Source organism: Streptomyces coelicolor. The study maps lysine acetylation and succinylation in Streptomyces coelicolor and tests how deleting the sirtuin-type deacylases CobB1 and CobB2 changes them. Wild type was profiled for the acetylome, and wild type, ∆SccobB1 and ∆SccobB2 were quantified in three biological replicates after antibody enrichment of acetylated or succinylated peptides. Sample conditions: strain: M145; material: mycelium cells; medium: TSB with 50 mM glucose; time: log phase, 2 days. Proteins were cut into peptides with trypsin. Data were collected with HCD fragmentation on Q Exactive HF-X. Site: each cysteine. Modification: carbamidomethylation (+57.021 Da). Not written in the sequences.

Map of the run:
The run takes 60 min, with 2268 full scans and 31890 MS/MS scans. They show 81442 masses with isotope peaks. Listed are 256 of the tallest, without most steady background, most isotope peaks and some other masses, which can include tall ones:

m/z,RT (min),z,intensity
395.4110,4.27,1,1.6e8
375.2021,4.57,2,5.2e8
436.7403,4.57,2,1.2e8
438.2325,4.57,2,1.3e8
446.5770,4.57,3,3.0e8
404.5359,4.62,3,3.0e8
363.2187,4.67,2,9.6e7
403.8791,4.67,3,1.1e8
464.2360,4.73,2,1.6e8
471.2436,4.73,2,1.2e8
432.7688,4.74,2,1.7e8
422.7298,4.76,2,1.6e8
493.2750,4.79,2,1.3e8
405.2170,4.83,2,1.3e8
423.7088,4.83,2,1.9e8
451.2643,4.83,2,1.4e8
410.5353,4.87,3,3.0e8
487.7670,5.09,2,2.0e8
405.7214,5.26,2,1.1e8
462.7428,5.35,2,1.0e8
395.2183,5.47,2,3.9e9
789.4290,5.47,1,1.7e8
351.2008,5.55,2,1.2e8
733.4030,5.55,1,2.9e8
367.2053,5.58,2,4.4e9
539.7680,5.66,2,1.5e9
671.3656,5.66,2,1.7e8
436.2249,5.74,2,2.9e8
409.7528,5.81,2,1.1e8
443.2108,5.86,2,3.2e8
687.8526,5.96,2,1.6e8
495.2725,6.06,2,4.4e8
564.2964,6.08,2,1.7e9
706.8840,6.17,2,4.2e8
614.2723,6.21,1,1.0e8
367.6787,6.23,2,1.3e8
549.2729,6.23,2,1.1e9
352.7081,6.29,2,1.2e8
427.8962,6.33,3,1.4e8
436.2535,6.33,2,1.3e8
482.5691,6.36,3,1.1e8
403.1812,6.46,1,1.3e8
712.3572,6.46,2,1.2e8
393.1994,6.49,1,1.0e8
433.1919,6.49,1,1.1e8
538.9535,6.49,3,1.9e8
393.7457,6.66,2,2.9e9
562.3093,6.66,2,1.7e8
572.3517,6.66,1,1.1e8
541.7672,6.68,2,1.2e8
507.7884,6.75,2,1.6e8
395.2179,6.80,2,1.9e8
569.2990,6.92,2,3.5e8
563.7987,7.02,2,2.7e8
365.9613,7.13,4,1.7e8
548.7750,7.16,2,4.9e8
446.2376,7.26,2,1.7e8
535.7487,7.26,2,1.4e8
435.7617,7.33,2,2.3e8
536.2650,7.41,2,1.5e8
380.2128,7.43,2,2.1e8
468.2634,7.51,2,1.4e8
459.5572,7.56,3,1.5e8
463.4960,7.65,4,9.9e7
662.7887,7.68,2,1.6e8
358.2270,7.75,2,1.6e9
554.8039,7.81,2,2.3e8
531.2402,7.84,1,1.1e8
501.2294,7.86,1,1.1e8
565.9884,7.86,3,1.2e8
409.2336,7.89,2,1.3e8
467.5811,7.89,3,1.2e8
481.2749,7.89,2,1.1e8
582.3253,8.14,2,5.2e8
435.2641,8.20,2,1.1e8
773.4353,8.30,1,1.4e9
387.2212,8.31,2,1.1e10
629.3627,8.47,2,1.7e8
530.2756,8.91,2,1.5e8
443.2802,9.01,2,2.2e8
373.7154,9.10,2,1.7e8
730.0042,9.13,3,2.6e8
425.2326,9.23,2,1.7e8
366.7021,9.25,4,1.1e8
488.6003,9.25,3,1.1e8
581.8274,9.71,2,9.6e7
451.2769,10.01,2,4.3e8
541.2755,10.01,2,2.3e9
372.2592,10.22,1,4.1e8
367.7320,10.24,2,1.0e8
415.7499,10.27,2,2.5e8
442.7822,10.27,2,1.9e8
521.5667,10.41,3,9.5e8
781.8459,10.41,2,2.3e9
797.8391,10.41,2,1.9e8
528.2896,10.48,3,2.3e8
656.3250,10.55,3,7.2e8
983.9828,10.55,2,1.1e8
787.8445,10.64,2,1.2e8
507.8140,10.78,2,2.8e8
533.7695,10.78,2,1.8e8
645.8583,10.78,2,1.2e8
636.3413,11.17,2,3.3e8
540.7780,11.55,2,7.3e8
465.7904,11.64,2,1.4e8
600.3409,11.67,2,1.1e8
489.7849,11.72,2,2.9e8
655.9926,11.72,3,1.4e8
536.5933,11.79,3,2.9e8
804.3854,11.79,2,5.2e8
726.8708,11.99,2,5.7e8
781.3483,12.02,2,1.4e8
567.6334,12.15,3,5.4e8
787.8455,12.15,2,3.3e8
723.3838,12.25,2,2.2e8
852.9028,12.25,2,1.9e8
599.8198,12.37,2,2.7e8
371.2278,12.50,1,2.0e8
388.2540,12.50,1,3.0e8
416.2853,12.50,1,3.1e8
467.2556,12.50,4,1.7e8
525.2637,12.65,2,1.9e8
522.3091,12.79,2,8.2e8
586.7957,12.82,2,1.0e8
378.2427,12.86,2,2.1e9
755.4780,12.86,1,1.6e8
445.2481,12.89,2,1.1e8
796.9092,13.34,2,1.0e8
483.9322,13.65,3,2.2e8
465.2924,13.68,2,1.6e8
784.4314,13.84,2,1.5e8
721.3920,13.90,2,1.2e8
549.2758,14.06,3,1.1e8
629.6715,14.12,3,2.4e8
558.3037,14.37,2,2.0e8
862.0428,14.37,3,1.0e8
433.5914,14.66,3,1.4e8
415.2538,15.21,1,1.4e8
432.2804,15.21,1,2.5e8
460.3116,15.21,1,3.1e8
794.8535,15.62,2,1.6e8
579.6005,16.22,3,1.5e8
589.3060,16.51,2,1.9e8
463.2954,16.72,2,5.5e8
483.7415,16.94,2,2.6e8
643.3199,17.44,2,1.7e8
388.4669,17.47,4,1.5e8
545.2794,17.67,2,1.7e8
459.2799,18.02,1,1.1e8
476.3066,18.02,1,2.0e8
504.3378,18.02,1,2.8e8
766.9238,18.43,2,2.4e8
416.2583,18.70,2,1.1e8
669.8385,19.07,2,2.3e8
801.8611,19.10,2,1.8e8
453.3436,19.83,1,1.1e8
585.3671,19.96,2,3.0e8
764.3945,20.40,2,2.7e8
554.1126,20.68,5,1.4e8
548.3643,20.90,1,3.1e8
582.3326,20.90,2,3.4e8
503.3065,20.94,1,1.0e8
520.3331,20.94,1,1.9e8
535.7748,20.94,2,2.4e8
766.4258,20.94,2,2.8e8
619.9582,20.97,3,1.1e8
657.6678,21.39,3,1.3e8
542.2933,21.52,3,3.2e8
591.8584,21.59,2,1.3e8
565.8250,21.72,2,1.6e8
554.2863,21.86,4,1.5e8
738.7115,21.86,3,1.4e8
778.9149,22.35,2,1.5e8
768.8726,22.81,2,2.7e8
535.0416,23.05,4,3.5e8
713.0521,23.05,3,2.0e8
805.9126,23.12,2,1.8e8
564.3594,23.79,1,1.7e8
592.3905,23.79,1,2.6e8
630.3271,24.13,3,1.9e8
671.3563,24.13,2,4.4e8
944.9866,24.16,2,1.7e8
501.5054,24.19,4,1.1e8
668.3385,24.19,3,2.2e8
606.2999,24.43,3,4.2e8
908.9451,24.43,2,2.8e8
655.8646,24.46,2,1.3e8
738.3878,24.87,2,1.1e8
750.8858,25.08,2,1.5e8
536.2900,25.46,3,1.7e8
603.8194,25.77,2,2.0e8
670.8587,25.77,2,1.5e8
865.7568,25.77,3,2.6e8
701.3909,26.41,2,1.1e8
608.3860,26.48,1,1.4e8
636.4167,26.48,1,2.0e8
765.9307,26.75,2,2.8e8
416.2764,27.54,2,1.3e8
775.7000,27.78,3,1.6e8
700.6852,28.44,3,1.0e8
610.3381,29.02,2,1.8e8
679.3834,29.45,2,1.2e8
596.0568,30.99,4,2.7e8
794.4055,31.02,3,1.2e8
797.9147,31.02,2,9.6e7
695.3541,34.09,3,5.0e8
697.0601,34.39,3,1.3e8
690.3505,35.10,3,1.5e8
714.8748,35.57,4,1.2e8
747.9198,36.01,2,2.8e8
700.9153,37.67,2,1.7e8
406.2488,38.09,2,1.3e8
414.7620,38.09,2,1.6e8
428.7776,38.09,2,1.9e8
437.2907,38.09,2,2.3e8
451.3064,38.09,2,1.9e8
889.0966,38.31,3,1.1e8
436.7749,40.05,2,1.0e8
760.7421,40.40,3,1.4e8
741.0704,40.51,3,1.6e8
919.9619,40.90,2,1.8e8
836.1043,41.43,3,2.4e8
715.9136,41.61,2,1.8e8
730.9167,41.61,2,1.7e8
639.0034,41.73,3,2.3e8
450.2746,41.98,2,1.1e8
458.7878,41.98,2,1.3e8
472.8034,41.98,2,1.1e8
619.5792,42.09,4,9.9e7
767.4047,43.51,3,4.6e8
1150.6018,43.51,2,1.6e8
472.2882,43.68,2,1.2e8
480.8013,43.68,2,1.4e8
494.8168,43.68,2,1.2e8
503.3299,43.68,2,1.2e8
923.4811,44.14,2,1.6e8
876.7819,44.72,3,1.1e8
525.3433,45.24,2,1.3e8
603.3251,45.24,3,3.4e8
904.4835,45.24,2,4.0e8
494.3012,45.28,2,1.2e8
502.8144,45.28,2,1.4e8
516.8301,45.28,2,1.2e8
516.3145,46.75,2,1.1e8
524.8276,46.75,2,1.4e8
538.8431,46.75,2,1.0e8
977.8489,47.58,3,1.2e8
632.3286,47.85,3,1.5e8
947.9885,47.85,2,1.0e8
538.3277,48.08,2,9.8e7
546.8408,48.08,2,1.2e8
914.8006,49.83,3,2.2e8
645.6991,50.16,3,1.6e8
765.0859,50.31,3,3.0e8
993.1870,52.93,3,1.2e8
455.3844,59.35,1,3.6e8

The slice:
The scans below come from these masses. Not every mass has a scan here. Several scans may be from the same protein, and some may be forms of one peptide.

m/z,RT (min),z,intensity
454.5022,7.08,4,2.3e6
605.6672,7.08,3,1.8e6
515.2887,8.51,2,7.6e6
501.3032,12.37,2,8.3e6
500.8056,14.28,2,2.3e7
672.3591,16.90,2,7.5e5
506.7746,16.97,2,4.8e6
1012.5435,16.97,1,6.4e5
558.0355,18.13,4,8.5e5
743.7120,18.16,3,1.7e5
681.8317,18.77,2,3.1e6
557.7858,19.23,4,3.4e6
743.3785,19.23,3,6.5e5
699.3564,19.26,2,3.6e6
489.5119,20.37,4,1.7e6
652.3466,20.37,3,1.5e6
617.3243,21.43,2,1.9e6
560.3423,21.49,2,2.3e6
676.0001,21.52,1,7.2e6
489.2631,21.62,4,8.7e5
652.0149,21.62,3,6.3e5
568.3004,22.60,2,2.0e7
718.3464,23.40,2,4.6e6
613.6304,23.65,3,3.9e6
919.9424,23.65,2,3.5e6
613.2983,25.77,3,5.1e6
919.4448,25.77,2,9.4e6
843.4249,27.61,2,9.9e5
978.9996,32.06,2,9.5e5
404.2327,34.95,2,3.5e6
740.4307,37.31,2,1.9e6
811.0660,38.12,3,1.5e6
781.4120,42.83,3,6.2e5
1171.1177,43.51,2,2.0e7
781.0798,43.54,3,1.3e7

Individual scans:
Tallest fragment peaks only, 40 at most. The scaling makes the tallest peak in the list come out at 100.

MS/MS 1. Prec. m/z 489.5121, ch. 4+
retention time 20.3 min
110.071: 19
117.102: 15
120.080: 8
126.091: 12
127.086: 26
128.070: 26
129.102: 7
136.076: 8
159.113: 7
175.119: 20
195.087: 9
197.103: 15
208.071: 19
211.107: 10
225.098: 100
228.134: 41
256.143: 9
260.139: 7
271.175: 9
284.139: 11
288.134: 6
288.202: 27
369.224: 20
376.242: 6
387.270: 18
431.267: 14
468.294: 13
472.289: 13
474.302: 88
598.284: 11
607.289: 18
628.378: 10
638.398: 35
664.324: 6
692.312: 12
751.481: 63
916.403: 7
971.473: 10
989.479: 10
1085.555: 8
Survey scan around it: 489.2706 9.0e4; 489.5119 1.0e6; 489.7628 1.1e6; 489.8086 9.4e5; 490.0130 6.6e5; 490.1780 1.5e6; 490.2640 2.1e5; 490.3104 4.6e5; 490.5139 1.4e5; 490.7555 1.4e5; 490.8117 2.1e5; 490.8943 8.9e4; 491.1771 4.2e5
Putative peptide: SHPWVGDHPLSPK(ac)SVIR with an M+1 precursor (confident)
Assigned peaks:
110.071	immonium H
126.091	immonium K(ac)-NH3
175.119	y1
197.103	a2
225.098	b2
256.143	int. PW-CO
271.175	y2-NH3
284.139	int. PW
288.202	y2
387.270	y3
474.302	y4
598.284	b11-H2O²⁺
664.324	b6
692.312	int. PWVGDH
916.403	b8

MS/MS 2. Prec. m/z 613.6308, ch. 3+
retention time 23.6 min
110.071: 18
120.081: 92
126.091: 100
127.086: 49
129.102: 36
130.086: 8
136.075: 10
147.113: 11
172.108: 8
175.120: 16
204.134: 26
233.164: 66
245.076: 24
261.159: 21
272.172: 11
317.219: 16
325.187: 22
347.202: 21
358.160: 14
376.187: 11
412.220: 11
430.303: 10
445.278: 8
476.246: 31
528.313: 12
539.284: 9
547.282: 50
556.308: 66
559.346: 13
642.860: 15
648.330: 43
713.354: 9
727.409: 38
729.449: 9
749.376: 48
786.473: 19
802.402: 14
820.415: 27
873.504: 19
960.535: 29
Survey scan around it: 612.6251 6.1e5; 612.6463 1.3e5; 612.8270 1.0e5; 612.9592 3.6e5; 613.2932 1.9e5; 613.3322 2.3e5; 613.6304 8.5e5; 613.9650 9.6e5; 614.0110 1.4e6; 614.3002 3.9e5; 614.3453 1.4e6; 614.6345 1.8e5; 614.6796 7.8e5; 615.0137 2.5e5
Putative peptide: FLDELDDK(ac)ATTAEATR with an M+1 precursor (confident)
Assigned peaks:
120.081	immonium F
126.091	immonium K(ac)-NH3
175.120	y1
233.164	a2
245.076	int. DE
261.159	b2
347.202	y3
358.160	int. LDE
376.187	b3
476.246	y4
547.282	y5
648.330	y6
749.376	y7
802.402	y8-H2O
820.415	y8

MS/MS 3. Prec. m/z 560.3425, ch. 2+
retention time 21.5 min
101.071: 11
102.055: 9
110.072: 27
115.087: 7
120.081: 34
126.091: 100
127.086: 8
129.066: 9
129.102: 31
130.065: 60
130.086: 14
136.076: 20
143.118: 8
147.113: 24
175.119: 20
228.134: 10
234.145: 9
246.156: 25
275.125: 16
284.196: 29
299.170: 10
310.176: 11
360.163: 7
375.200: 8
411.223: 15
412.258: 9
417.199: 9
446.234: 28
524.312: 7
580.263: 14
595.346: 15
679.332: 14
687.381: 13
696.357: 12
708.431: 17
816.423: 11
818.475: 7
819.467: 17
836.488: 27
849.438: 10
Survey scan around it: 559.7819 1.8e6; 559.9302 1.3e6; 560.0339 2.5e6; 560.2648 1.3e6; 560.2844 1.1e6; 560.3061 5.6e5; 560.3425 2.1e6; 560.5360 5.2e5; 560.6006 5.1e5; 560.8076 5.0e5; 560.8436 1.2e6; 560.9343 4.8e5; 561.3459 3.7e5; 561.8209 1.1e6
Putative peptide: LK(ac)QIALTYK (confident)
Assigned peaks:
101.071	immonium Q
126.091	immonium K(ac)-NH3
129.102	y1-H2O
130.086	y1-NH3
136.076	immonium Y
143.118	immonium K(ac)
147.113	y1
284.196	b2
310.176	y2
411.223	y3
412.258	b3
524.312	y4
595.346	y5
708.431	y6
818.475	y7-H2O
819.467	y7-NH3
836.488	y7

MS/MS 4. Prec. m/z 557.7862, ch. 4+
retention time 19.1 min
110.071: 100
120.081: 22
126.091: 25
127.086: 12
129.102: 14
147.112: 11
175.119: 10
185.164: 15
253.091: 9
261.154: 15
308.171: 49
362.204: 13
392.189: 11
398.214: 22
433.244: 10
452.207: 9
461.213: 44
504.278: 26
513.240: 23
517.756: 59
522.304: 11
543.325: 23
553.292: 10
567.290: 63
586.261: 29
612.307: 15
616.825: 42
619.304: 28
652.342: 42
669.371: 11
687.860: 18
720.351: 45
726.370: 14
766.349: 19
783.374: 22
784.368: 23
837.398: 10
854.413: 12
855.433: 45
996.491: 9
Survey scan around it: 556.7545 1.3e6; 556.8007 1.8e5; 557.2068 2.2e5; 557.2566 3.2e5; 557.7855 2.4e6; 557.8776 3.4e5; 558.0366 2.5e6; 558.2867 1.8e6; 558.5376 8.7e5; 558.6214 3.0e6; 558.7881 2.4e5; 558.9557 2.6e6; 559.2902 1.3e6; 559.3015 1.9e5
Putative peptide: K(ac)HYDPTHLVVAAAGNVDHNK (confident)
Assigned peaks:
110.071	immonium H
126.091	immonium K(ac)-NH3
129.102	y1-H2O
147.112	y1
253.091	int. DH
261.154	y2
308.171	b2
392.189	y7²⁺
398.214	y3
452.207	b7-H2O²⁺
461.213	b7²⁺
513.240	y4
517.756	b8²⁺
567.290	b9²⁺
586.261	b4
612.307	y5
616.825	b10²⁺
652.342	b11²⁺
687.860	b12²⁺
766.349	b6-H2O
783.374	y7
784.368	b6
854.413	y8
996.491	y10

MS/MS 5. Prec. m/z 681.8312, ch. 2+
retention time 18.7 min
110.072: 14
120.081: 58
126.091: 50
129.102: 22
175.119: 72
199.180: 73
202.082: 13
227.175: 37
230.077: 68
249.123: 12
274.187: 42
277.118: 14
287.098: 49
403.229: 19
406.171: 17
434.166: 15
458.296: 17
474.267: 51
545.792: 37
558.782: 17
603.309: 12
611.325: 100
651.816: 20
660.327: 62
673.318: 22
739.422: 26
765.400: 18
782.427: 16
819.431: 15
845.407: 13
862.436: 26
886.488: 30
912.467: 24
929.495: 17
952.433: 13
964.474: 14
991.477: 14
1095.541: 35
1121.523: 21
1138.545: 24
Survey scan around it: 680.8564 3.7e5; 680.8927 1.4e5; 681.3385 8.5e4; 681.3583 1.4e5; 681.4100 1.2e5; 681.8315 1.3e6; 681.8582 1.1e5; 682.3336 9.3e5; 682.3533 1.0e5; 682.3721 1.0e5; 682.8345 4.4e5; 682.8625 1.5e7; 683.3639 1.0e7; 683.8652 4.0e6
Putative peptide: not identified

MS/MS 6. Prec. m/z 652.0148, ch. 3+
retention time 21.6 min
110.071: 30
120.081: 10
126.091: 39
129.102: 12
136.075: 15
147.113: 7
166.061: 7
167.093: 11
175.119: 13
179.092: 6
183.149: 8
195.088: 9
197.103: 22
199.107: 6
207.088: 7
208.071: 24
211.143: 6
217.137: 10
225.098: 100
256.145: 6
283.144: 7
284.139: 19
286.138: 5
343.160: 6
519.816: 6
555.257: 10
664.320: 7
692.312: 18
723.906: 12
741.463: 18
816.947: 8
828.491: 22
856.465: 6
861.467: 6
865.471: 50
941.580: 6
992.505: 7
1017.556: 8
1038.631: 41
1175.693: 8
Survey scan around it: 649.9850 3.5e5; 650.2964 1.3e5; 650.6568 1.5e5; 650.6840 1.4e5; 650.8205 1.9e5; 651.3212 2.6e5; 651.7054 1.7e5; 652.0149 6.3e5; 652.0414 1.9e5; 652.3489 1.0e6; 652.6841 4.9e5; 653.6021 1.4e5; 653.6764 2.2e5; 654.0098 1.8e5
Putative peptide: SHPWVGDHPLSPK(ac)SVIR (confident)
Assigned peaks:
110.071	immonium H
126.091	immonium K(ac)-NH3
175.119	y1
183.149	int. PL-CO
197.103	a2
207.088	b2-H2O
211.143	int. PL
225.098	b2
256.145	int. PW-CO
284.139	int. PW
519.816	y9²⁺
555.257	int. PWVGD
664.320	b6
692.312	int. PWVGDH
723.906	y13²⁺
741.463	y6
816.947	y14²⁺
828.491	y7
856.465	y15-H2O²⁺
865.471	y15²⁺
941.580	y8
1038.631	y9
1175.693	y10

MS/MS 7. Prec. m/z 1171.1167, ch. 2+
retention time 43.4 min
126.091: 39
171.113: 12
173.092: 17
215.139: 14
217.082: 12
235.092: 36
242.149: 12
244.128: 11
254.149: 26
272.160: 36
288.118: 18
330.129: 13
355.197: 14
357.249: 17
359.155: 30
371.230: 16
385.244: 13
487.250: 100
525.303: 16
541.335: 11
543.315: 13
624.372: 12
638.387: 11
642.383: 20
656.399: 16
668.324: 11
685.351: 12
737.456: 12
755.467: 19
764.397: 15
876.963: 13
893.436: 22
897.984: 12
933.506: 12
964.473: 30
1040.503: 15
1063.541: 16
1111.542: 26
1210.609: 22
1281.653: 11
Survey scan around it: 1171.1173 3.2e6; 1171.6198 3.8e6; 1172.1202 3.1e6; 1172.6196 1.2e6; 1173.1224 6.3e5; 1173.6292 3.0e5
Putative peptide: ITGLTK(ac)VFPIHTSVEEAVAATD (probable)
Assigned peaks:
126.091	immonium K(ac)-NH3
215.139	b2
217.082	y2-H2O
235.092	y2
242.149	int. AVA
244.128	int. AAT
254.149	b3-H2O
272.160	b3
288.118	y3-H2O
330.129	int. EEA
357.249	a4
359.155	y4-H2O
371.230	int. TK(ac)V
385.244	b4
638.387	b6-H2O
656.399	b6
737.456	b7-H2O
755.467	b7
897.984	b16²⁺
933.506	b17²⁺

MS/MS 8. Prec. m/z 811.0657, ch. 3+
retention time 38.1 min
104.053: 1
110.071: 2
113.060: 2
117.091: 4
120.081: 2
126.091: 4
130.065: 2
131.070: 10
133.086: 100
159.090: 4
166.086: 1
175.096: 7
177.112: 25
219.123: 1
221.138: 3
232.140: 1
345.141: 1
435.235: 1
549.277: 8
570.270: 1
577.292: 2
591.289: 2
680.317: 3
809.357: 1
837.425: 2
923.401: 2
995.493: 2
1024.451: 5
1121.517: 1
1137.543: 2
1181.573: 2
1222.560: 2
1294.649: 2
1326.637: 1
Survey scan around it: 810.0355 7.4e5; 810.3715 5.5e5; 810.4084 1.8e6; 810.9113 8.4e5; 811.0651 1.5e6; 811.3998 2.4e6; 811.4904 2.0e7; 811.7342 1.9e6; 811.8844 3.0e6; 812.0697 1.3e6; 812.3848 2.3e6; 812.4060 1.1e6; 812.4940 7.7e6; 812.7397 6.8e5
Putative peptide: FK(ac)DHPAVTGWLITNEMPGYGR (confident)
Assigned peaks:
104.053	immonium M
110.071	immonium H
120.081	immonium F
126.091	immonium K(ac)-NH3
159.090	immonium W
232.140	y2
345.141	int. TNE
549.277	y5
570.270	b4
591.289	b10²⁺
680.317	y6
809.357	y7
837.425	b7
923.401	y8
995.493	b9
1024.451	y9
1137.543	y10
1181.573	b10
1294.649	b11

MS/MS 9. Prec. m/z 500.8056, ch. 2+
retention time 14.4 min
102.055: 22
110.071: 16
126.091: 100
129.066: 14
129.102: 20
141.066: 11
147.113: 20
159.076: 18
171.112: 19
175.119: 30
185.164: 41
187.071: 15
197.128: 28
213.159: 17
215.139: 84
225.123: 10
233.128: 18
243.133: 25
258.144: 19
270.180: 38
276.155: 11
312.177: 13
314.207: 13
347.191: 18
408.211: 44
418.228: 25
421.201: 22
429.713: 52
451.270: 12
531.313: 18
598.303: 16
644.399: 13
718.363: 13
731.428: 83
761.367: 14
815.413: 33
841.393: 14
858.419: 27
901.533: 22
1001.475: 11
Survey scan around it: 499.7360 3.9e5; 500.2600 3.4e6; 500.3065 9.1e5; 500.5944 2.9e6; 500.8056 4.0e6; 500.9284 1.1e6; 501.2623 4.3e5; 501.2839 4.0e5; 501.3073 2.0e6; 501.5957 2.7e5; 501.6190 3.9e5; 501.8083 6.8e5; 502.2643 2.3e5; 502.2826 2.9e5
Putative peptide: VK(ac)SLLAAEK (confident)
Assigned peaks:
102.055	immonium E
126.091	immonium K(ac)-NH3
129.102	y1-H2O
147.113	y1
258.144	y2-H2O
270.180	b2
276.155	y2
314.207	int. SLL
347.191	y3
418.228	y4
451.270	y8²⁺
531.313	y5
644.399	y6
731.428	y7
901.533	y8

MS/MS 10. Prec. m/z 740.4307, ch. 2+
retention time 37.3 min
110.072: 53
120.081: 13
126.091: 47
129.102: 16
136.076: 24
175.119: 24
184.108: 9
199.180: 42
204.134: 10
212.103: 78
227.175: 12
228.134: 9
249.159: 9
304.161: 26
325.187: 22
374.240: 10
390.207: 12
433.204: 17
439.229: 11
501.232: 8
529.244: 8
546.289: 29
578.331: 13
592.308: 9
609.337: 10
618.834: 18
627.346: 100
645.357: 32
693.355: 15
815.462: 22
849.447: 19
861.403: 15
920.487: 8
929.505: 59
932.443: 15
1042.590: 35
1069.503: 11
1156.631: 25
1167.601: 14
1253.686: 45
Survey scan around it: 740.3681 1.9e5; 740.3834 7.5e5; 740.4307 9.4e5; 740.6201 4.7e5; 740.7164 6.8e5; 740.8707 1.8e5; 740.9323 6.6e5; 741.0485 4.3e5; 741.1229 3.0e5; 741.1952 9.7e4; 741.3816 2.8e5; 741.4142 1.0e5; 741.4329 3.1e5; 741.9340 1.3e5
Putative peptide: LLPNINK(ac)VLEER (confident)
Assigned peaks:
126.091	immonium K(ac)-NH3
175.119	y1
184.108	int. PN-CO
199.180	a2
212.103	int. PN
227.175	b2
228.134	int. NI
304.161	y2
325.187	int. LPN
433.204	y3
439.229	int. PNIN
546.289	y4
609.337	int. PNINK(ac)
618.834	y10-NH3²⁺
627.346	y10²⁺
645.357	y5
815.462	y6
929.505	y7
1042.590	y8
1156.631	y9
1253.686	y10

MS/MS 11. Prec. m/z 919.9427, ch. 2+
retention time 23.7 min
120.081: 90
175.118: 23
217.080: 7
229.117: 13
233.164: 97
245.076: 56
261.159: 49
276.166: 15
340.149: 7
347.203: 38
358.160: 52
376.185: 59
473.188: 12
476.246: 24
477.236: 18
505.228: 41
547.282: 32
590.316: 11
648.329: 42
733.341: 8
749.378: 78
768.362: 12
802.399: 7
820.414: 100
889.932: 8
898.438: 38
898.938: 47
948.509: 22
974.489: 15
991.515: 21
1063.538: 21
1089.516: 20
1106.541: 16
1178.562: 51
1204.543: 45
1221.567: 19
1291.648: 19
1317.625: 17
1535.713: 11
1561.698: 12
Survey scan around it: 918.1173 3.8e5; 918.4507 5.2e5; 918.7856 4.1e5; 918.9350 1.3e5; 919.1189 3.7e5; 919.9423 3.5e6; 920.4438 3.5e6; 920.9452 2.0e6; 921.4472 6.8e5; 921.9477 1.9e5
Putative peptide: FLDELDDK(carb)ATTAEATR (probable)
Assigned peaks:
120.081	immonium F
175.118	y1
217.080	int. DE-CO
229.117	int. LD
233.164	a2
245.076	int. DE
261.159	b2
276.166	y2
340.149	int. LDE-H2O
347.203	y3
358.160	int. LDE
376.185	b3
473.188	int. DELD
476.246	y4
477.236	a4
505.228	b4
547.282	y5
648.329	y6
733.341	b6
749.378	y7
802.399	y8-H2O
820.414	y8
974.489	y9-NH3
991.515	y9
1089.516	y10-NH3
1106.541	y10
1204.543	y11-NH3
1221.567	y11
1317.625	y12-NH3
1561.698	y14-NH3

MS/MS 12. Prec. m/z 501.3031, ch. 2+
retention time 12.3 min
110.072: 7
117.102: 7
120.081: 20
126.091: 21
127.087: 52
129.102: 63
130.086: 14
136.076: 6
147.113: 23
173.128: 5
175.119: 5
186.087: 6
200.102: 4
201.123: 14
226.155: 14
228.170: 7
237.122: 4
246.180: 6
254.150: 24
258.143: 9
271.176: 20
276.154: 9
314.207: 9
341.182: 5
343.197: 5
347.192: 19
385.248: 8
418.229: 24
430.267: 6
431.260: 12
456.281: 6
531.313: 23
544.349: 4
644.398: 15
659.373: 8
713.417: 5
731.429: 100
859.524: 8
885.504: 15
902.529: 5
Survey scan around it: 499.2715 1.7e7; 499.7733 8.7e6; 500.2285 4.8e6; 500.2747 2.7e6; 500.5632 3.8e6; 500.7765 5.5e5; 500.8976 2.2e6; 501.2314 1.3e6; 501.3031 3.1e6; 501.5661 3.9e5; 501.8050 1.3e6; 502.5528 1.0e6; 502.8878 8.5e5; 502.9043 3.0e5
Against scan 9, the neutral mass is about 0.99 Da heavier. Shared peaks include scan 9's y1, y2, y3, y4, y5, y6 and y7. Moved by the same mass: that scan's b2 to 271.176, y8 to 902.529.
Putative peptide: VK(carb)SLLAAEK (likely) or (carb)-VKSLLAAEK (unlikely)
Localization is not certain.
Assigned peaks, assuming the first:
129.102	y1-H2O
130.086	y1-NH3
147.113	y1
173.128	int. SL-CO
201.123	int. SL
254.150	b2-NH3
258.143	y2-H2O
271.176	b2
276.154	y2
314.207	int. SLL
341.182	b3-NH3
347.192	y3
418.229	y4
531.313	y5
644.398	y6
713.417	y7-H2O
731.429	y7
885.504	y8-NH3
902.529	y8

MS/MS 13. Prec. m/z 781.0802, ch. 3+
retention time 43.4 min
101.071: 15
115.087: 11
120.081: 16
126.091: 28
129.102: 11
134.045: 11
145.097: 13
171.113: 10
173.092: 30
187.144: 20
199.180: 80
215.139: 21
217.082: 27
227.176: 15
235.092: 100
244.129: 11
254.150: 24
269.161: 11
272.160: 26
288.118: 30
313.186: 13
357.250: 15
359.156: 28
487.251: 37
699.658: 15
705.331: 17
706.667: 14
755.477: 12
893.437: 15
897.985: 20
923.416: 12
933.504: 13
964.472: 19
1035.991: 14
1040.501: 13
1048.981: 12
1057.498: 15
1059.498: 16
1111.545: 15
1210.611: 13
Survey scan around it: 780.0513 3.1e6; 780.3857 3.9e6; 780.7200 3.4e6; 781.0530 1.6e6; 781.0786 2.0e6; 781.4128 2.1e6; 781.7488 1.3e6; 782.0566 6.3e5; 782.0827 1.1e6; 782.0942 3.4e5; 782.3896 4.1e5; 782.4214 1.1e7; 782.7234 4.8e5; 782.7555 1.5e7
Same neutral mass as scan 7, in a different charge state and at about the same time. The peaks in common include that scan's b2, b3, b16²⁺, b17²⁺ and y2.
Putative peptide: ITGLTK(ac)VFPIHTSVEEAVAATD (probable)
Assigned peaks:
120.081	immonium F
126.091	immonium K(ac)-NH3
134.045	y1
145.097	int. AT-CO
171.113	int. GL
173.092	int. AT
187.144	a2
215.139	b2
217.082	y2-H2O
235.092	y2
244.129	int. AAT
254.150	b3-H2O
272.160	b3
288.118	y3-H2O
313.186	int. AVAA
359.156	y4-H2O
897.985	b16²⁺
933.504	b17²⁺

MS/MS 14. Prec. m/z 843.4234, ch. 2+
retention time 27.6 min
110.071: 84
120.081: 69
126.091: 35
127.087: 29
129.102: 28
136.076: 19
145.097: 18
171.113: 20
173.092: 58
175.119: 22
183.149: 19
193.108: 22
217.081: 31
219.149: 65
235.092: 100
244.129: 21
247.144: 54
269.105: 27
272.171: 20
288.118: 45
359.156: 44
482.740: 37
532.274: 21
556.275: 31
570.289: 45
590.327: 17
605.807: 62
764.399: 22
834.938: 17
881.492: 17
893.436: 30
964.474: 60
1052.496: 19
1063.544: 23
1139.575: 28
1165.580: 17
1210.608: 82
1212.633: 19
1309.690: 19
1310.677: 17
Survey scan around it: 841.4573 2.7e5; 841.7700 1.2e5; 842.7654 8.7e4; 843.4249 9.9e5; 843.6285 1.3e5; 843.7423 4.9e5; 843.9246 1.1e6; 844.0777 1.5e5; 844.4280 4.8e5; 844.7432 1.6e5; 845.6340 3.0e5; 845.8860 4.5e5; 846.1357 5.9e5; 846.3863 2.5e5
Against scan 13, this peptide measures about 655.39 Da lighter. Shared peaks include scan 13's y2. Moved by the same mass, divided by the ion's charge: that scan's b16²⁺ to 570.289 (b10²⁺ here), b17²⁺ to 605.807 (b11²⁺ here).
Putative peptide: VFPIHTSVEEAVAATD (probable)
Assigned peaks:
110.071	immonium H
120.081	immonium F
145.097	int. AT-CO
171.113	int. AV
173.092	int. AT
217.081	y2-H2O
219.149	a2
235.092	y2
244.129	int. AAT
247.144	b2
288.118	y3-H2O
359.156	y4-H2O
570.289	b10²⁺
605.807	b11²⁺
881.492	b8
1139.575	b10
1210.608	b11

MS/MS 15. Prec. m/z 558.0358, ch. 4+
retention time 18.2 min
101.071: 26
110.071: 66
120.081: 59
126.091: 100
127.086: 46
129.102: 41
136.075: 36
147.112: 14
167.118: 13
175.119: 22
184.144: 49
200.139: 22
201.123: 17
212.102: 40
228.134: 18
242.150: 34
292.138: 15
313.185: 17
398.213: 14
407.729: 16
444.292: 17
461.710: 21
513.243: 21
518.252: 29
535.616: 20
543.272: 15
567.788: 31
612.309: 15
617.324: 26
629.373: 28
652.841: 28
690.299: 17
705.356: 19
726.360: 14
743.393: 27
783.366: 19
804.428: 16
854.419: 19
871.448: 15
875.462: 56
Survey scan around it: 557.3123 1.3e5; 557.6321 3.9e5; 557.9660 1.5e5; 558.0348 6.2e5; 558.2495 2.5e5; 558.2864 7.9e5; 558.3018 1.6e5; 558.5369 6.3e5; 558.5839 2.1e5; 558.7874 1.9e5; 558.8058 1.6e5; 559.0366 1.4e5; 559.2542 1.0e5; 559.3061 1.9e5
Compared with scan 4, the neutral mass is about 1.00 Da heavier. Recurring here: scan 4's y1, y3, y4, y5, y7 and y8. Moved by the same mass, divided by the ion's charge: that scan's b7²⁺ to 461.710, b8²⁺ to 518.252, b9²⁺ to 567.788, b10²⁺ to 617.324, b11²⁺ to 652.841.
Putative peptide: K(carb)HYDPTHLVVAAAGNVDHNK (probable)
Assigned peaks:
110.071	immonium H
129.102	y1-H2O
136.075	immonium Y
147.112	y1
242.150	int. VAA
292.138	b2-NH3
313.185	int. VAAA
398.213	y3
461.710	b7²⁺
513.243	y4
518.252	b8²⁺
567.788	b9²⁺
612.309	y5
617.324	b10²⁺
652.841	b11²⁺
726.360	y6
743.393	b14-H2O²⁺
783.366	y7
854.419	y8

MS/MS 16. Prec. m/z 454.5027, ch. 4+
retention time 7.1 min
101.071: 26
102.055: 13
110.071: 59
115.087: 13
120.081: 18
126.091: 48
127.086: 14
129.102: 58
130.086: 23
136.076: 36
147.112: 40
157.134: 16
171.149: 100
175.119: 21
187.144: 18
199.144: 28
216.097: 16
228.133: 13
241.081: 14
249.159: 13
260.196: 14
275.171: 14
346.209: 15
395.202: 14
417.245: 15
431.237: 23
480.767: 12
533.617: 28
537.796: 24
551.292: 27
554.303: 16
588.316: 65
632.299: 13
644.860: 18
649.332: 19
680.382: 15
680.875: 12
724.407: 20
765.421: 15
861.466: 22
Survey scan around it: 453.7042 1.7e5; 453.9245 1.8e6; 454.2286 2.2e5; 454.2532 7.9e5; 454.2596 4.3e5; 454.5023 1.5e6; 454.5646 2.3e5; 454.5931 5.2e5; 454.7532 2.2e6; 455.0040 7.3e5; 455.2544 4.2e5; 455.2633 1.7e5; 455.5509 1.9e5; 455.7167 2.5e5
Putative peptide: VVQEALTNVHK(ac)HAAGAK (confident)
Assigned peaks:
101.071	immonium Q
102.055	immonium E
110.071	immonium H
126.091	immonium K(ac)-NH3
129.102	y1-H2O
130.086	y1-NH3
147.112	y1
171.149	a2
199.144	b2
216.097	int. TN
228.133	int. VQ
275.171	y3
346.209	y4
417.245	y5
431.237	y8²⁺
480.767	y9²⁺
537.796	y10²⁺
554.303	y6
588.316	y11²⁺
644.860	y12²⁺
680.382	y13²⁺
724.407	y7
861.466	y8

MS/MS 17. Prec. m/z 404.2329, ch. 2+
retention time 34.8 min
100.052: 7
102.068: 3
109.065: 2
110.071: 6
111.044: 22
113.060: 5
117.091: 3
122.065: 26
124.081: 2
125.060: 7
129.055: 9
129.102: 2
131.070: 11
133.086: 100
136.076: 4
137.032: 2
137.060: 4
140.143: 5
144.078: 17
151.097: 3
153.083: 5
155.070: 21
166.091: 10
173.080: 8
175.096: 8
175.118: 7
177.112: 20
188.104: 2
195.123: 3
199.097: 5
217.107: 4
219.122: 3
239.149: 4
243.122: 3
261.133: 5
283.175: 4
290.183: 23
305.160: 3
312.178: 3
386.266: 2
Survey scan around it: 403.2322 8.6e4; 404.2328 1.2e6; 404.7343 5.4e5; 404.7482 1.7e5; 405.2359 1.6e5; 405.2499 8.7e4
Putative peptide: no confident match

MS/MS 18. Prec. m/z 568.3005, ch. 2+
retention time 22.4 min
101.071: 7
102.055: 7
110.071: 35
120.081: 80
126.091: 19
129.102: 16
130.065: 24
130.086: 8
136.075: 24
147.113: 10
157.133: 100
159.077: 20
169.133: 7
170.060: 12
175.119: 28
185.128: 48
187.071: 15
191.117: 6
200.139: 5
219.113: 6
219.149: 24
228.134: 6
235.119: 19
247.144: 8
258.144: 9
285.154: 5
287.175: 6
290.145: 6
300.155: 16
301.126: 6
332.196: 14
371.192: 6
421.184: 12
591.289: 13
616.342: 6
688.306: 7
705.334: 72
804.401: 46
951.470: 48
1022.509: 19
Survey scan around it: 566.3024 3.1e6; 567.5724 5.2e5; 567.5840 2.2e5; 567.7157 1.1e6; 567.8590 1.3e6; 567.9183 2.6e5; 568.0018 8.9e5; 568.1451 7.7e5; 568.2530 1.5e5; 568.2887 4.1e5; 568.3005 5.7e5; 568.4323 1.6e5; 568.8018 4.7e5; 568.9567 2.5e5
Putative peptide: IAFVNK(ac)MDR (confident)
Assigned peaks:
120.081	immonium F
126.091	immonium K(ac)-NH3
157.133	a2
175.119	y1
185.128	b2
191.117	int. AF-CO
219.113	int. AF
219.149	int. FV-CO
247.144	int. FV
285.154	int. NK(ac)
290.145	y2
332.196	b3
421.184	y3
591.289	y4
688.306	y5-NH3
705.334	y5
804.401	y6
951.470	y7
1022.509	y8

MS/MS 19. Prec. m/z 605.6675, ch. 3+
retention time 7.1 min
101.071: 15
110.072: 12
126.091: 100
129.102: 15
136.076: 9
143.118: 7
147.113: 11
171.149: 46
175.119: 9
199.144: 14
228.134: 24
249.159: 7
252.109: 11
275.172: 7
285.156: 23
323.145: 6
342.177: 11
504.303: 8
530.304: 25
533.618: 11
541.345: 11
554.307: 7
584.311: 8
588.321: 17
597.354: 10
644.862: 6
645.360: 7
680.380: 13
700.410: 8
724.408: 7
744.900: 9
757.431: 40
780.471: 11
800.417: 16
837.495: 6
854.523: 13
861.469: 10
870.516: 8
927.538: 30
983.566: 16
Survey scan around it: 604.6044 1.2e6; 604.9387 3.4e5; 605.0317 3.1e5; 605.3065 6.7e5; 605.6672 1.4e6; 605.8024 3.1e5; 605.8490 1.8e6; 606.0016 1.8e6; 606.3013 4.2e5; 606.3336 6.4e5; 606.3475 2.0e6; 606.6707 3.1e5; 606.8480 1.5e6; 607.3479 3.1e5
The same neutral mass as scan 16, at another charge and at about the same time. The peaks in common include that scan's y1, y3, y6, y7, y8, y11²⁺, y12²⁺ and y13²⁺.
Putative peptide: VVQEALTNVHK(ac)HAAGAK (confident)
Assigned peaks:
101.071	immonium Q
110.072	immonium H
126.091	immonium K(ac)-NH3
129.102	y1-H2O
143.118	immonium K(ac)
147.113	y1
171.149	a2
199.144	b2
275.172	y3
554.307	y6
588.321	y11²⁺
644.862	y12²⁺
645.360	y12²⁺ iso1
680.380	y13²⁺
724.408	y7
744.900	y14²⁺
800.417	y15-NH3²⁺
861.469	y8

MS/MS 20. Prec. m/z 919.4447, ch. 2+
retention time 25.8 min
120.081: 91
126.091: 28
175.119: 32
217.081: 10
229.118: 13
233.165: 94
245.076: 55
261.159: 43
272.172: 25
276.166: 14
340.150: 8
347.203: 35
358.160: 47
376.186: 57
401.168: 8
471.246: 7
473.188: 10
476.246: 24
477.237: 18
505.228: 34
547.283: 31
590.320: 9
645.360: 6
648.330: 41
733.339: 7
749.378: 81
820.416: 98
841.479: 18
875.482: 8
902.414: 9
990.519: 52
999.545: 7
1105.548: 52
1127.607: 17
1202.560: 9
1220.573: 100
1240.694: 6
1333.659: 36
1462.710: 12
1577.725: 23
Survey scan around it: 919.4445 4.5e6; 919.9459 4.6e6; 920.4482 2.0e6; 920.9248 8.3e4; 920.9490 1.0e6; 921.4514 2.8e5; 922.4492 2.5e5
Compared with scan 11, the neutral mass is about 1.00 Da lighter. Shared peaks include that scan's y1, y2, y3, y4, y5, y6, y7 and y8. Shifted by that mass: that scan's y9 to 990.519, y10 to 1105.548, y11 to 1220.573.
Putative peptide: FLDELDDK(ac)ATTAEATR (confident)
Assigned peaks:
120.081	immonium F
126.091	immonium K(ac)-NH3
175.119	y1
217.081	int. DE-CO
229.118	int. LD
233.165	a2
245.076	int. DE
261.159	b2
276.166	y2
340.150	int. LDE-H2O
347.203	y3
358.160	int. LDE
376.186	b3
401.168	int. DDK(ac)
471.246	int. LDEL
473.188	int. DELD
476.246	y4
477.237	a4
505.228	b4
547.283	y5
648.330	y6
733.339	b6
749.378	y7
820.416	y8
990.519	y9
1105.548	y10
1202.560	y11-H2O
1220.573	y11
1333.659	y12
1462.710	y13
1577.725	y14

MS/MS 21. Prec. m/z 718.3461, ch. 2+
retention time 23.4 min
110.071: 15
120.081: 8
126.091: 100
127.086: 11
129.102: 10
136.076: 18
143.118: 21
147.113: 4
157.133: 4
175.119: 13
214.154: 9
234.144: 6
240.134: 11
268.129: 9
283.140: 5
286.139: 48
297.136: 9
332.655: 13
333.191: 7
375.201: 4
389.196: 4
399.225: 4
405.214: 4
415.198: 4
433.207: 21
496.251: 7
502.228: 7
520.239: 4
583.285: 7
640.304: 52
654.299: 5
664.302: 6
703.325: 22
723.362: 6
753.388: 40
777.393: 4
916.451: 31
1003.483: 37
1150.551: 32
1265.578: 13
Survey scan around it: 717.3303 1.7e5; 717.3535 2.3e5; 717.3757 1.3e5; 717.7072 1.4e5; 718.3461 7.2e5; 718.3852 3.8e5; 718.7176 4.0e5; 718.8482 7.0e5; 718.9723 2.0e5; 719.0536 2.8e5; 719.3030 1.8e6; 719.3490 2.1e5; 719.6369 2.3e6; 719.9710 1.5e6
Putative peptide: K(ac)DFSYLGSYGTR (confident)
Assigned peaks:
120.081	immonium F
126.091	immonium K(ac)-NH3
136.076	immonium Y
143.118	a1
175.119	y1
268.129	b2-H2O
286.139	b2
333.191	y3
405.214	a3
415.198	b3-H2O
433.207	b3
496.251	y4
502.228	b4-H2O
520.239	b4
583.285	y5
640.304	y6
753.388	y7
916.451	y8
1003.483	y9
1150.551	y10
1265.578	y11

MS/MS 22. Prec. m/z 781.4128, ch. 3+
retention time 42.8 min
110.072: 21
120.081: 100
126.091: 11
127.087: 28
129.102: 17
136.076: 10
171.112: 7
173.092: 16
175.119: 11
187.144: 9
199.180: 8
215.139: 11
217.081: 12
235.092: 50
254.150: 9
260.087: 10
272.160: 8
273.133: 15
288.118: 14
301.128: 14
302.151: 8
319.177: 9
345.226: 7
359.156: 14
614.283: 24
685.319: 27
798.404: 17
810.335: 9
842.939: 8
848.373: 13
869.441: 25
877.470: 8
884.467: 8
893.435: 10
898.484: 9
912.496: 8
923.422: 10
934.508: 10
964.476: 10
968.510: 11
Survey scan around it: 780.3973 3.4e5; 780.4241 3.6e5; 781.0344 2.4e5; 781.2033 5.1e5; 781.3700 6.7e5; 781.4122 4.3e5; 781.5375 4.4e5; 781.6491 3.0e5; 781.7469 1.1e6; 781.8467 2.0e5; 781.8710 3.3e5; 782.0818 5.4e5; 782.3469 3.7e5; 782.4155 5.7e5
Putative peptide: ITGLTK(carb)VFPIHTSVEEAVAATD (unlikely)
Assigned peaks:
110.072	immonium H
120.081	immonium F
171.112	int. GL
173.092	int. AT
187.144	a2
215.139	b2
217.081	y2-H2O
235.092	y2
254.150	b3-H2O
272.160	b3
288.118	y3-H2O
359.156	y4-H2O
898.484	b16²⁺

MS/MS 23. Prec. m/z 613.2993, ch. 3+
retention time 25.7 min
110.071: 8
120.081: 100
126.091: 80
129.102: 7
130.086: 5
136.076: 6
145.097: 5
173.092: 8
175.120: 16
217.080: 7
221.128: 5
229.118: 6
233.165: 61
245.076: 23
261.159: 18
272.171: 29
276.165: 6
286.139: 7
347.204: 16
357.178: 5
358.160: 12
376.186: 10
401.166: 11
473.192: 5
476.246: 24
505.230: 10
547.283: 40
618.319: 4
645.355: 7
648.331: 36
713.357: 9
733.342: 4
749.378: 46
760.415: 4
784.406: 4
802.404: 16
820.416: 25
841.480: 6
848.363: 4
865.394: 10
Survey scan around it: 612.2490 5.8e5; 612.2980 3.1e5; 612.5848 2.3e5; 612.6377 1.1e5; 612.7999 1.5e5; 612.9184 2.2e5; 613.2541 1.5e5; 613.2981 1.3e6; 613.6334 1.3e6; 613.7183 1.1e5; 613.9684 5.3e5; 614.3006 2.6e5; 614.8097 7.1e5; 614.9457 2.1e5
Same neutral mass as scan 20, in a different charge state and at about the same time. Recurring here: scan 20's y1, y2, y3, y4, y5, y6, y7 and y8.
Putative peptide: FLDELDDK(ac)ATTAEATR (confident)
Assigned peaks:
120.081	immonium F
126.091	immonium K(ac)-NH3
145.097	int. AT-CO
173.092	int. AT
175.120	y1
217.080	int. DE-CO
229.118	int. LD
233.165	a2
245.076	int. DE
261.159	b2
276.165	y2
286.139	int. DK(ac)
347.204	y3
357.178	int. DK(ac)A
358.160	int. LDE
376.186	b3
401.166	int. DDK(ac)
476.246	y4
505.230	b4
547.283	y5
618.319	b5
648.331	y6
733.342	b6
749.378	y7
802.404	y8-H2O
820.416	y8
848.363	b7

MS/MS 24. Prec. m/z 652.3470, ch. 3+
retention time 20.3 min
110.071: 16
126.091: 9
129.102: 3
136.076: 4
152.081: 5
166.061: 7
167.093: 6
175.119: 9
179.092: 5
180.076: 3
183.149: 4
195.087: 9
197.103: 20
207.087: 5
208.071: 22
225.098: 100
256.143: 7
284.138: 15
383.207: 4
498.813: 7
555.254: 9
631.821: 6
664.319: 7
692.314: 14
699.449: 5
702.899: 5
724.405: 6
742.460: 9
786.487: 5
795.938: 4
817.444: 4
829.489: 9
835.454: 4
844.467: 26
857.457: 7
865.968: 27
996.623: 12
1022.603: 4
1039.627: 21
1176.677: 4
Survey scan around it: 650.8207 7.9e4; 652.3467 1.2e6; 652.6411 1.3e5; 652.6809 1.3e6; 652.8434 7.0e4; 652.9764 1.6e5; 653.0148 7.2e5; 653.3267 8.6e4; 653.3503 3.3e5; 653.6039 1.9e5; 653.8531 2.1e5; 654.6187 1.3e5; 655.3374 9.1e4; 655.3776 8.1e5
Compared with scan 6, the neutral mass is about 1.00 Da heavier. Recurring here: scan 6's b2, b6 and y1. Moved by the same mass, divided by the ion's charge: scan 6's y6 to 742.460, y7 to 829.489, y9 to 1039.627, y10 to 1176.677, y13²⁺ to 724.405.
Putative peptide: SHPWVGDHPLSPK(carb)SVIR (possible)
Assigned peaks:
110.071	immonium H
175.119	y1
197.103	a2
207.087	b2-H2O
225.098	b2
256.143	int. PW-CO
284.138	int. PW
383.207	int. PWV
555.254	int. PWVGD
664.319	b6
692.314	int. PWVGDH
724.405	y13²⁺
742.460	y6
817.444	y14²⁺
829.489	y7
857.457	y15-NH3²⁺
865.968	y15²⁺
1022.603	y9-NH3
1039.627	y9
1176.677	y10

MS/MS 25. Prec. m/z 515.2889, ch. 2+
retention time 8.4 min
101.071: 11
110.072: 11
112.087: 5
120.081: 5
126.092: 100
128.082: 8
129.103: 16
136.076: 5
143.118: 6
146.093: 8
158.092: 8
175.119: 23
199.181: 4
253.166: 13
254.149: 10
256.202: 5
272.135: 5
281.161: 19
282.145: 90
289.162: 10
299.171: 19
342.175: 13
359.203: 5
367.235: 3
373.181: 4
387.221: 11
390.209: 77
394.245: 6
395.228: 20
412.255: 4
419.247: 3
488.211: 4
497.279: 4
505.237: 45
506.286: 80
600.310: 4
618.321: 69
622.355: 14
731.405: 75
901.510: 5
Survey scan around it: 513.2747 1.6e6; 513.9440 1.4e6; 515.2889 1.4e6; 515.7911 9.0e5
Putative peptide: QK(ac)ILDTGGR (confident)
Assigned peaks:
101.071	a1
112.087	immonium R-NH3
126.092	immonium K(ac)-NH3
143.118	immonium K(ac)
158.092	y1-NH3
175.119	y1
272.135	y3-NH3
281.161	b2-H2O
282.145	b2-NH3
289.162	y3
299.171	b2
373.181	y4-NH3
390.209	y4
394.245	b3-H2O
395.228	b3-NH3
412.255	b3
488.211	y5-NH3
505.237	y5
506.286	p-H2O²⁺
600.310	y6-H2O
618.321	y6
622.355	b5-H2O
731.405	y7
901.510	y8

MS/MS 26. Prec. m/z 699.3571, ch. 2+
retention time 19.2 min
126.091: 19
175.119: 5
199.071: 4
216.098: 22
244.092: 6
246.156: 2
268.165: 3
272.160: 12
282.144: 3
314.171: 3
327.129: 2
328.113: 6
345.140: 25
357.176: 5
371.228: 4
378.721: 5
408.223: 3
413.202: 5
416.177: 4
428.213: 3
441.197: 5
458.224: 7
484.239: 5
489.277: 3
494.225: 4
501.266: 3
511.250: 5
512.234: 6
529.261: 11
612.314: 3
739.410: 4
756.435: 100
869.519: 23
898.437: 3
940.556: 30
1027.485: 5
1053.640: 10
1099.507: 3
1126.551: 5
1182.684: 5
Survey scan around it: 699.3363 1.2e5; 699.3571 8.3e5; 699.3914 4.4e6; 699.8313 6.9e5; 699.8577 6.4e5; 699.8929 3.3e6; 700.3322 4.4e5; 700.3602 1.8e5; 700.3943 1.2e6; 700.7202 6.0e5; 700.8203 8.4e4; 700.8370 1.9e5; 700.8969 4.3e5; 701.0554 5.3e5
Putative peptide: TK(ac)VEGSAAGFGFGK (probable)
Assigned peaks:
126.091	immonium K(ac)-NH3
272.160	b2
371.228	b3
408.223	y4
612.314	y6
898.437	y10
1027.485	y11
1126.551	y12

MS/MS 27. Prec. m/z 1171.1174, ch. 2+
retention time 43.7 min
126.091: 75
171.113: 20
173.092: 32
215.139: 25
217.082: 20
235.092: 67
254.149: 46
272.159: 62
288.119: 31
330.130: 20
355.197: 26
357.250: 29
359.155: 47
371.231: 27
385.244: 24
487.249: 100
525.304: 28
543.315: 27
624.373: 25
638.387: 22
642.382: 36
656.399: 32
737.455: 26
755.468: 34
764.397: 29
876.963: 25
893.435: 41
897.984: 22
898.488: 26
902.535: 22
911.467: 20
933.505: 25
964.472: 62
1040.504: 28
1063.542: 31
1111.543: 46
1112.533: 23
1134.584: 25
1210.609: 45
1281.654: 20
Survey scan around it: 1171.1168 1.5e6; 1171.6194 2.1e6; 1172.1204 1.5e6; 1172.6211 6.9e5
The same precursor as scan 7 and at about the same time. The peaks in common include that scan's b2, b3, b4, b6, b7, b16²⁺, b17²⁺ and y2.
Putative peptide: ITGLTK(ac)VFPIHTSVEEAVAATD (probable)
Assigned peaks:
126.091	immonium K(ac)-NH3
215.139	b2
217.082	y2-H2O
235.092	y2
254.149	b3-H2O
272.159	b3
288.119	y3-H2O
330.130	int. EEA
357.250	a4
359.155	y4-H2O
371.231	int. TK(ac)V
385.244	b4
638.387	b6-H2O
656.399	b6
737.455	b7-H2O
755.468	b7
897.984	b16²⁺
898.488	b16²⁺ iso1
902.535	b8
933.505	b17²⁺

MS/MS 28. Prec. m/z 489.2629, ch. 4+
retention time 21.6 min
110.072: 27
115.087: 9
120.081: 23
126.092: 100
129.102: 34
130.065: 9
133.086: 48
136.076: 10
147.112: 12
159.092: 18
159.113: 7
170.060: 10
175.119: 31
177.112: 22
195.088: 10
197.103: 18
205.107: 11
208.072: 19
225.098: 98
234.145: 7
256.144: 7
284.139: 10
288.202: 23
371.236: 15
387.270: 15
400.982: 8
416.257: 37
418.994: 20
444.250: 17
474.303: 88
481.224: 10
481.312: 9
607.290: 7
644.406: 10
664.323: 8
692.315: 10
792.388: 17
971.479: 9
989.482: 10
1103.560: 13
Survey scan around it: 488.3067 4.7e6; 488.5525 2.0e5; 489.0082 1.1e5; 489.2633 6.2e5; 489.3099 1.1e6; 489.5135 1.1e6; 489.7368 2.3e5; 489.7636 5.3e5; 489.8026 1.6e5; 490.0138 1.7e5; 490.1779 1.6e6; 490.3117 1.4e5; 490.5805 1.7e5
The same neutral mass as scan 6, in a different charge state and at about the same time. Shared peaks include scan 6's b2, b6 and y1.
Putative peptide: SHPWVGDHPLSPK(ac)SVIR (confident)
Assigned peaks:
110.072	immonium H
126.092	immonium K(ac)-NH3
159.092	immonium W
175.119	y1
197.103	a2
225.098	b2
256.144	int. PW-CO
284.139	int. PW
288.202	y2
371.236	y6²⁺
387.270	y3
474.303	y4
607.290	b5
644.406	y5
664.323	b6
692.315	int. PWVGDH

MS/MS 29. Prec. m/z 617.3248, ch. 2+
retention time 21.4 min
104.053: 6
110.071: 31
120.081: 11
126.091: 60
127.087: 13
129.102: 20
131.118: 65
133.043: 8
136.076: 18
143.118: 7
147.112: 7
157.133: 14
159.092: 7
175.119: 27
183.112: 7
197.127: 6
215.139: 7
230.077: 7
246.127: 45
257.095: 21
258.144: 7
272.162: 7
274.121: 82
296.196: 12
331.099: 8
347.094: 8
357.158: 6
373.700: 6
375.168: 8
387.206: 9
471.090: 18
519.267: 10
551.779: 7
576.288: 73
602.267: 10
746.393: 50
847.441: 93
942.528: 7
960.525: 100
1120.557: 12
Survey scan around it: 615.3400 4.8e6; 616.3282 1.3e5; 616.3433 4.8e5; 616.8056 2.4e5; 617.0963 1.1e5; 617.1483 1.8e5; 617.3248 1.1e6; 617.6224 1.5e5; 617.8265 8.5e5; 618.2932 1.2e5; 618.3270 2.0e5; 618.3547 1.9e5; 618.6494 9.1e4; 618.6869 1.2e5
Putative peptide: LCLTK(ac)GGTWR (confident)
Assigned peaks:
126.091	immonium K(ac)-NH3
133.043	immonium C(cam)
143.118	immonium K(ac)
159.092	immonium W
175.119	y1
197.127	int. LT-H2O
215.139	int. LT
246.127	a2
272.162	int. TK(ac)
274.121	b2
357.158	int. CLT-H2O
373.700	y6²⁺
375.168	int. CLT
387.206	b3
519.267	y4
551.779	y9-H2O²⁺
576.288	y5
746.393	y6
847.441	y7
960.525	y8
1120.557	y9

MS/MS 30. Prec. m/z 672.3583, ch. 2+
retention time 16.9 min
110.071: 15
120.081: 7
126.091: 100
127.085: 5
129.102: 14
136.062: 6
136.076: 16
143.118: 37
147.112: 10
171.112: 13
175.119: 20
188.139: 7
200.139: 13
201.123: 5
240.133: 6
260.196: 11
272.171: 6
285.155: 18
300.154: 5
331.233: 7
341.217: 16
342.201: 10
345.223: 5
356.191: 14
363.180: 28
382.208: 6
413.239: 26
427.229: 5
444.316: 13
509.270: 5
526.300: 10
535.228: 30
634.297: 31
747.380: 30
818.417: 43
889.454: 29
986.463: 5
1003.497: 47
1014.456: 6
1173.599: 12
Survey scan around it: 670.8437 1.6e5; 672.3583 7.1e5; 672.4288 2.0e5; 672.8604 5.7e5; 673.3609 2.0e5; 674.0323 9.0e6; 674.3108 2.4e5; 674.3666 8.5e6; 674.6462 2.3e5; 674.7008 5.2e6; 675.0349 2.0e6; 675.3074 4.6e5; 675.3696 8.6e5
Putative peptide: AVK(ac)NAALVGDMGR (confident)
Assigned peaks:
126.091	immonium K(ac)-NH3
143.118	a2
171.112	b2
175.119	y1
285.155	int. K(ac)N
341.217	b3
356.191	int. K(ac)NA
363.180	y3
427.229	int. K(ac)NAA
509.270	b5-NH3
526.300	b5
535.228	y5
634.297	y6
747.380	y7
818.417	y8
889.454	y9
986.463	y10-NH3
1003.497	y10
1173.599	y11

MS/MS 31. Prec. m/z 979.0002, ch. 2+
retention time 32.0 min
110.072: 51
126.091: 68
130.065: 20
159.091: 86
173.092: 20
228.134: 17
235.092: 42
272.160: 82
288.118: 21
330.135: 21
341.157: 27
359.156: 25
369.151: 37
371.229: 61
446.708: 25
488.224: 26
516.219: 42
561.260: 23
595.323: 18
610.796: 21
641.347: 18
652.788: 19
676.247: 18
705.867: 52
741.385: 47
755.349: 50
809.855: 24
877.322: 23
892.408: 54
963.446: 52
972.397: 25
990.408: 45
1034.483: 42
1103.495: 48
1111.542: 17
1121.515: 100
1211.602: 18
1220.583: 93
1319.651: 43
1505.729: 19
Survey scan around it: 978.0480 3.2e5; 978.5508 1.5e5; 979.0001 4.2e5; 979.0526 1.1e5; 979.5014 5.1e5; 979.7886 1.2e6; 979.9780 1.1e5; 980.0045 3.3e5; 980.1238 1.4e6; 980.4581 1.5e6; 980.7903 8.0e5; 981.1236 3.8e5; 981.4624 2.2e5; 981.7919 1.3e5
Against scan 13, this peptide measures about 384.23 Da lighter. Shared peaks include that scan's y2. Shifted by that mass, divided by the ion's charge: scan 13's b16²⁺ to 705.867 (b12²⁺ here), b17²⁺ to 741.385 (b13²⁺ here).
Putative peptide: TK(ac)VFPIHTSVEEAVAATD (probable)
Assigned peaks:
110.072	immonium H
126.091	immonium K(ac)-NH3
235.092	y2
272.160	b2
288.118	y3-H2O
359.156	y4-H2O
371.229	b3
641.347	b11²⁺
705.867	b12²⁺
741.385	b13²⁺

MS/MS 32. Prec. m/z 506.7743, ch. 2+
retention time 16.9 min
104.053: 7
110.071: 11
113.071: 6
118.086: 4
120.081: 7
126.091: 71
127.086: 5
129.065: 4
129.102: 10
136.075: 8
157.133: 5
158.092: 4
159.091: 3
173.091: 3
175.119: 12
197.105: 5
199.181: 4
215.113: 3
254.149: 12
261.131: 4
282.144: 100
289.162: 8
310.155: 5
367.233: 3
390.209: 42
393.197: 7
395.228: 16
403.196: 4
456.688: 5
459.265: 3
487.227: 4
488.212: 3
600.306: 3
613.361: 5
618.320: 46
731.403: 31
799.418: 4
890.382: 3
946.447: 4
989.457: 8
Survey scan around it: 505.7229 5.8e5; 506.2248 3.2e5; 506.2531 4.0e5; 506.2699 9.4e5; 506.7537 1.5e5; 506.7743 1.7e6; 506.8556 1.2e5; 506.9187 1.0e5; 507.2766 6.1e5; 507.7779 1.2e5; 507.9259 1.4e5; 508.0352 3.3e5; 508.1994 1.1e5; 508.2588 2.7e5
Against scan 25, the neutral mass is about 17.03 Da lighter. The peaks in common include scan 25's y1, y3, y4, y6 and y7. Shifted by that mass: that scan's b2 to 282.144, b3 to 395.228.
Putative peptide: (pyro)-QK(ac)ILDTGGR (confident)
Assigned peaks:
126.091	immonium K(ac)-NH3
158.092	y1-NH3
175.119	y1
215.113	y2-NH3
254.149	a2
282.144	b2
289.162	y3
367.233	a3
390.209	y4
395.228	b3
487.227	y5-H2O
488.212	y5-NH3
600.306	y6-H2O
618.320	y6
731.403	y7

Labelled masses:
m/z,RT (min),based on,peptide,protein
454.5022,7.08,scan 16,VVQEALTNVHK(ac)HAAGAK,histidine kinase (Q9F2N1)
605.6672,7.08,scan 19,VVQEALTNVHK(ac)HAAGAK,histidine kinase (Q9F2N1)
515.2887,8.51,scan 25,QK(ac)ILDTGGR,rpmE
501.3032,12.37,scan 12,VK(carb)SLLAAEK (site uncertain),Integral membrane protein (Q9S2P0)
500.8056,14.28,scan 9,VK(ac)SLLAAEK,Integral membrane protein (Q9S2P0)
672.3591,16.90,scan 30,AVK(ac)NAALVGDMGR,histidine kinase (Q9F2N1)
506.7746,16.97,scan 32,(pyro)-QK(ac)ILDTGGR,rpmE
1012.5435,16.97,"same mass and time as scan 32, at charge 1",(pyro)-QK(ac)ILDTGGR,rpmE
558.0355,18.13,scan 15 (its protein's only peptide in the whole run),K(carb)HYDPTHLVVAAAGNVDHNK,SCO5738 (rests on one peptide)
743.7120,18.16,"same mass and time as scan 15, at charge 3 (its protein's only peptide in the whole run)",K(carb)HYDPTHLVVAAAGNVDHNK,SCO5738 (rests on one peptide)
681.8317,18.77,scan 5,no label,-
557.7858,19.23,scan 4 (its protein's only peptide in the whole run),K(ac)HYDPTHLVVAAAGNVDHNK,SCO5738 (rests on one peptide)
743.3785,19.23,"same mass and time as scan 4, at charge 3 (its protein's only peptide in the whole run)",K(ac)HYDPTHLVVAAAGNVDHNK,SCO5738 (rests on one peptide)
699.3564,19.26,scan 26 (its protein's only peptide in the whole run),TK(ac)VEGSAAGFGFGK,purE (rests on one peptide)
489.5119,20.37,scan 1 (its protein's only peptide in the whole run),SHPWVGDHPLSPK(ac)SVIR with an M+1 precursor,Helicase (Q9KZJ3) (rests on one peptide)
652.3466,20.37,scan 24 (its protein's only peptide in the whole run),SHPWVGDHPLSPK(carb)SVIR (uncertain),"Helicase (Q9KZJ3), if the peptide is right (rests on one peptide)"
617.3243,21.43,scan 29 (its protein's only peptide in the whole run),LCLTK(ac)GGTWR,protein-serine/threonine phosphatase (Q9K4J4) (rests on one peptide)
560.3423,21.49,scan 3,LK(ac)QIALTYK,Integral membrane protein (Q9S2P0)
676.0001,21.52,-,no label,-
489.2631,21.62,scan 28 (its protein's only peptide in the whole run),SHPWVGDHPLSPK(ac)SVIR,Helicase (Q9KZJ3) (rests on one peptide)
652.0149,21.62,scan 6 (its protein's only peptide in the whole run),SHPWVGDHPLSPK(ac)SVIR,Helicase (Q9KZJ3) (rests on one peptide)
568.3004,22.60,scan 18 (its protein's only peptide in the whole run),IAFVNK(ac)MDR,fusB (rests on one peptide)
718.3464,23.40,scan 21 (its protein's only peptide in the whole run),K(ac)DFSYLGSYGTR,rex (rests on one peptide)
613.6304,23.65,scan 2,FLDELDDK(ac)ATTAEATR with an M+1 precursor,atpF
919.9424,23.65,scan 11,FLDELDDK(carb)ATTAEATR,atpF
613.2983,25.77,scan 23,FLDELDDK(ac)ATTAEATR,atpF
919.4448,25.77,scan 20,FLDELDDK(ac)ATTAEATR,atpF
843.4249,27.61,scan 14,VFPIHTSVEEAVAATD,rsbV
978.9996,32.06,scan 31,TK(ac)VFPIHTSVEEAVAATD,rsbV
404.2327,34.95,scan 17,no label,-
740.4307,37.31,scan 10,LLPNINK(ac)VLEER,atpF
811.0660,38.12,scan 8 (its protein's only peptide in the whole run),FK(ac)DHPAVTGWLITNEMPGYGR,Glycoside hydrolase family 5 domain-containing protein (Q9RL30) (rests on one peptide)
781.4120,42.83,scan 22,ITGLTK(carb)VFPIHTSVEEAVAATD (only a guess),"rsbV, if the peptide is right"
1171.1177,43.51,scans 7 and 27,ITGLTK(ac)VFPIHTSVEEAVAATD,rsbV
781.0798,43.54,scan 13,ITGLTK(ac)VFPIHTSVEEAVAATD,rsbV

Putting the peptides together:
- Scans 2, 10, 11, 20 and 23: 2 peptides of ATP synthase subunit b (atpF, Q9K4D7). These scans cover residues 41-52 and 169-184 of its 184 residues.
- Scans 3, 9 and 12: 2 peptides of Integral membrane protein (SCO2196, Q9S2P0). These scans cover residues 16-24 and 142-150 of its 234 residues.
- Scans 7, 13, 14, 27 and 31: 3 peptides of Anti-sigma-B factor antagonist (rsbV, Q9WVX8). These scans cover residues 92-113 of its 113 residues. Scan 22 may belong here too.
- Scans 16, 19 and 30: 2 peptides of histidine kinase (SCO3119, Q9F2N1). These scans cover residues 244-256 and 351-367 of its 439 residues.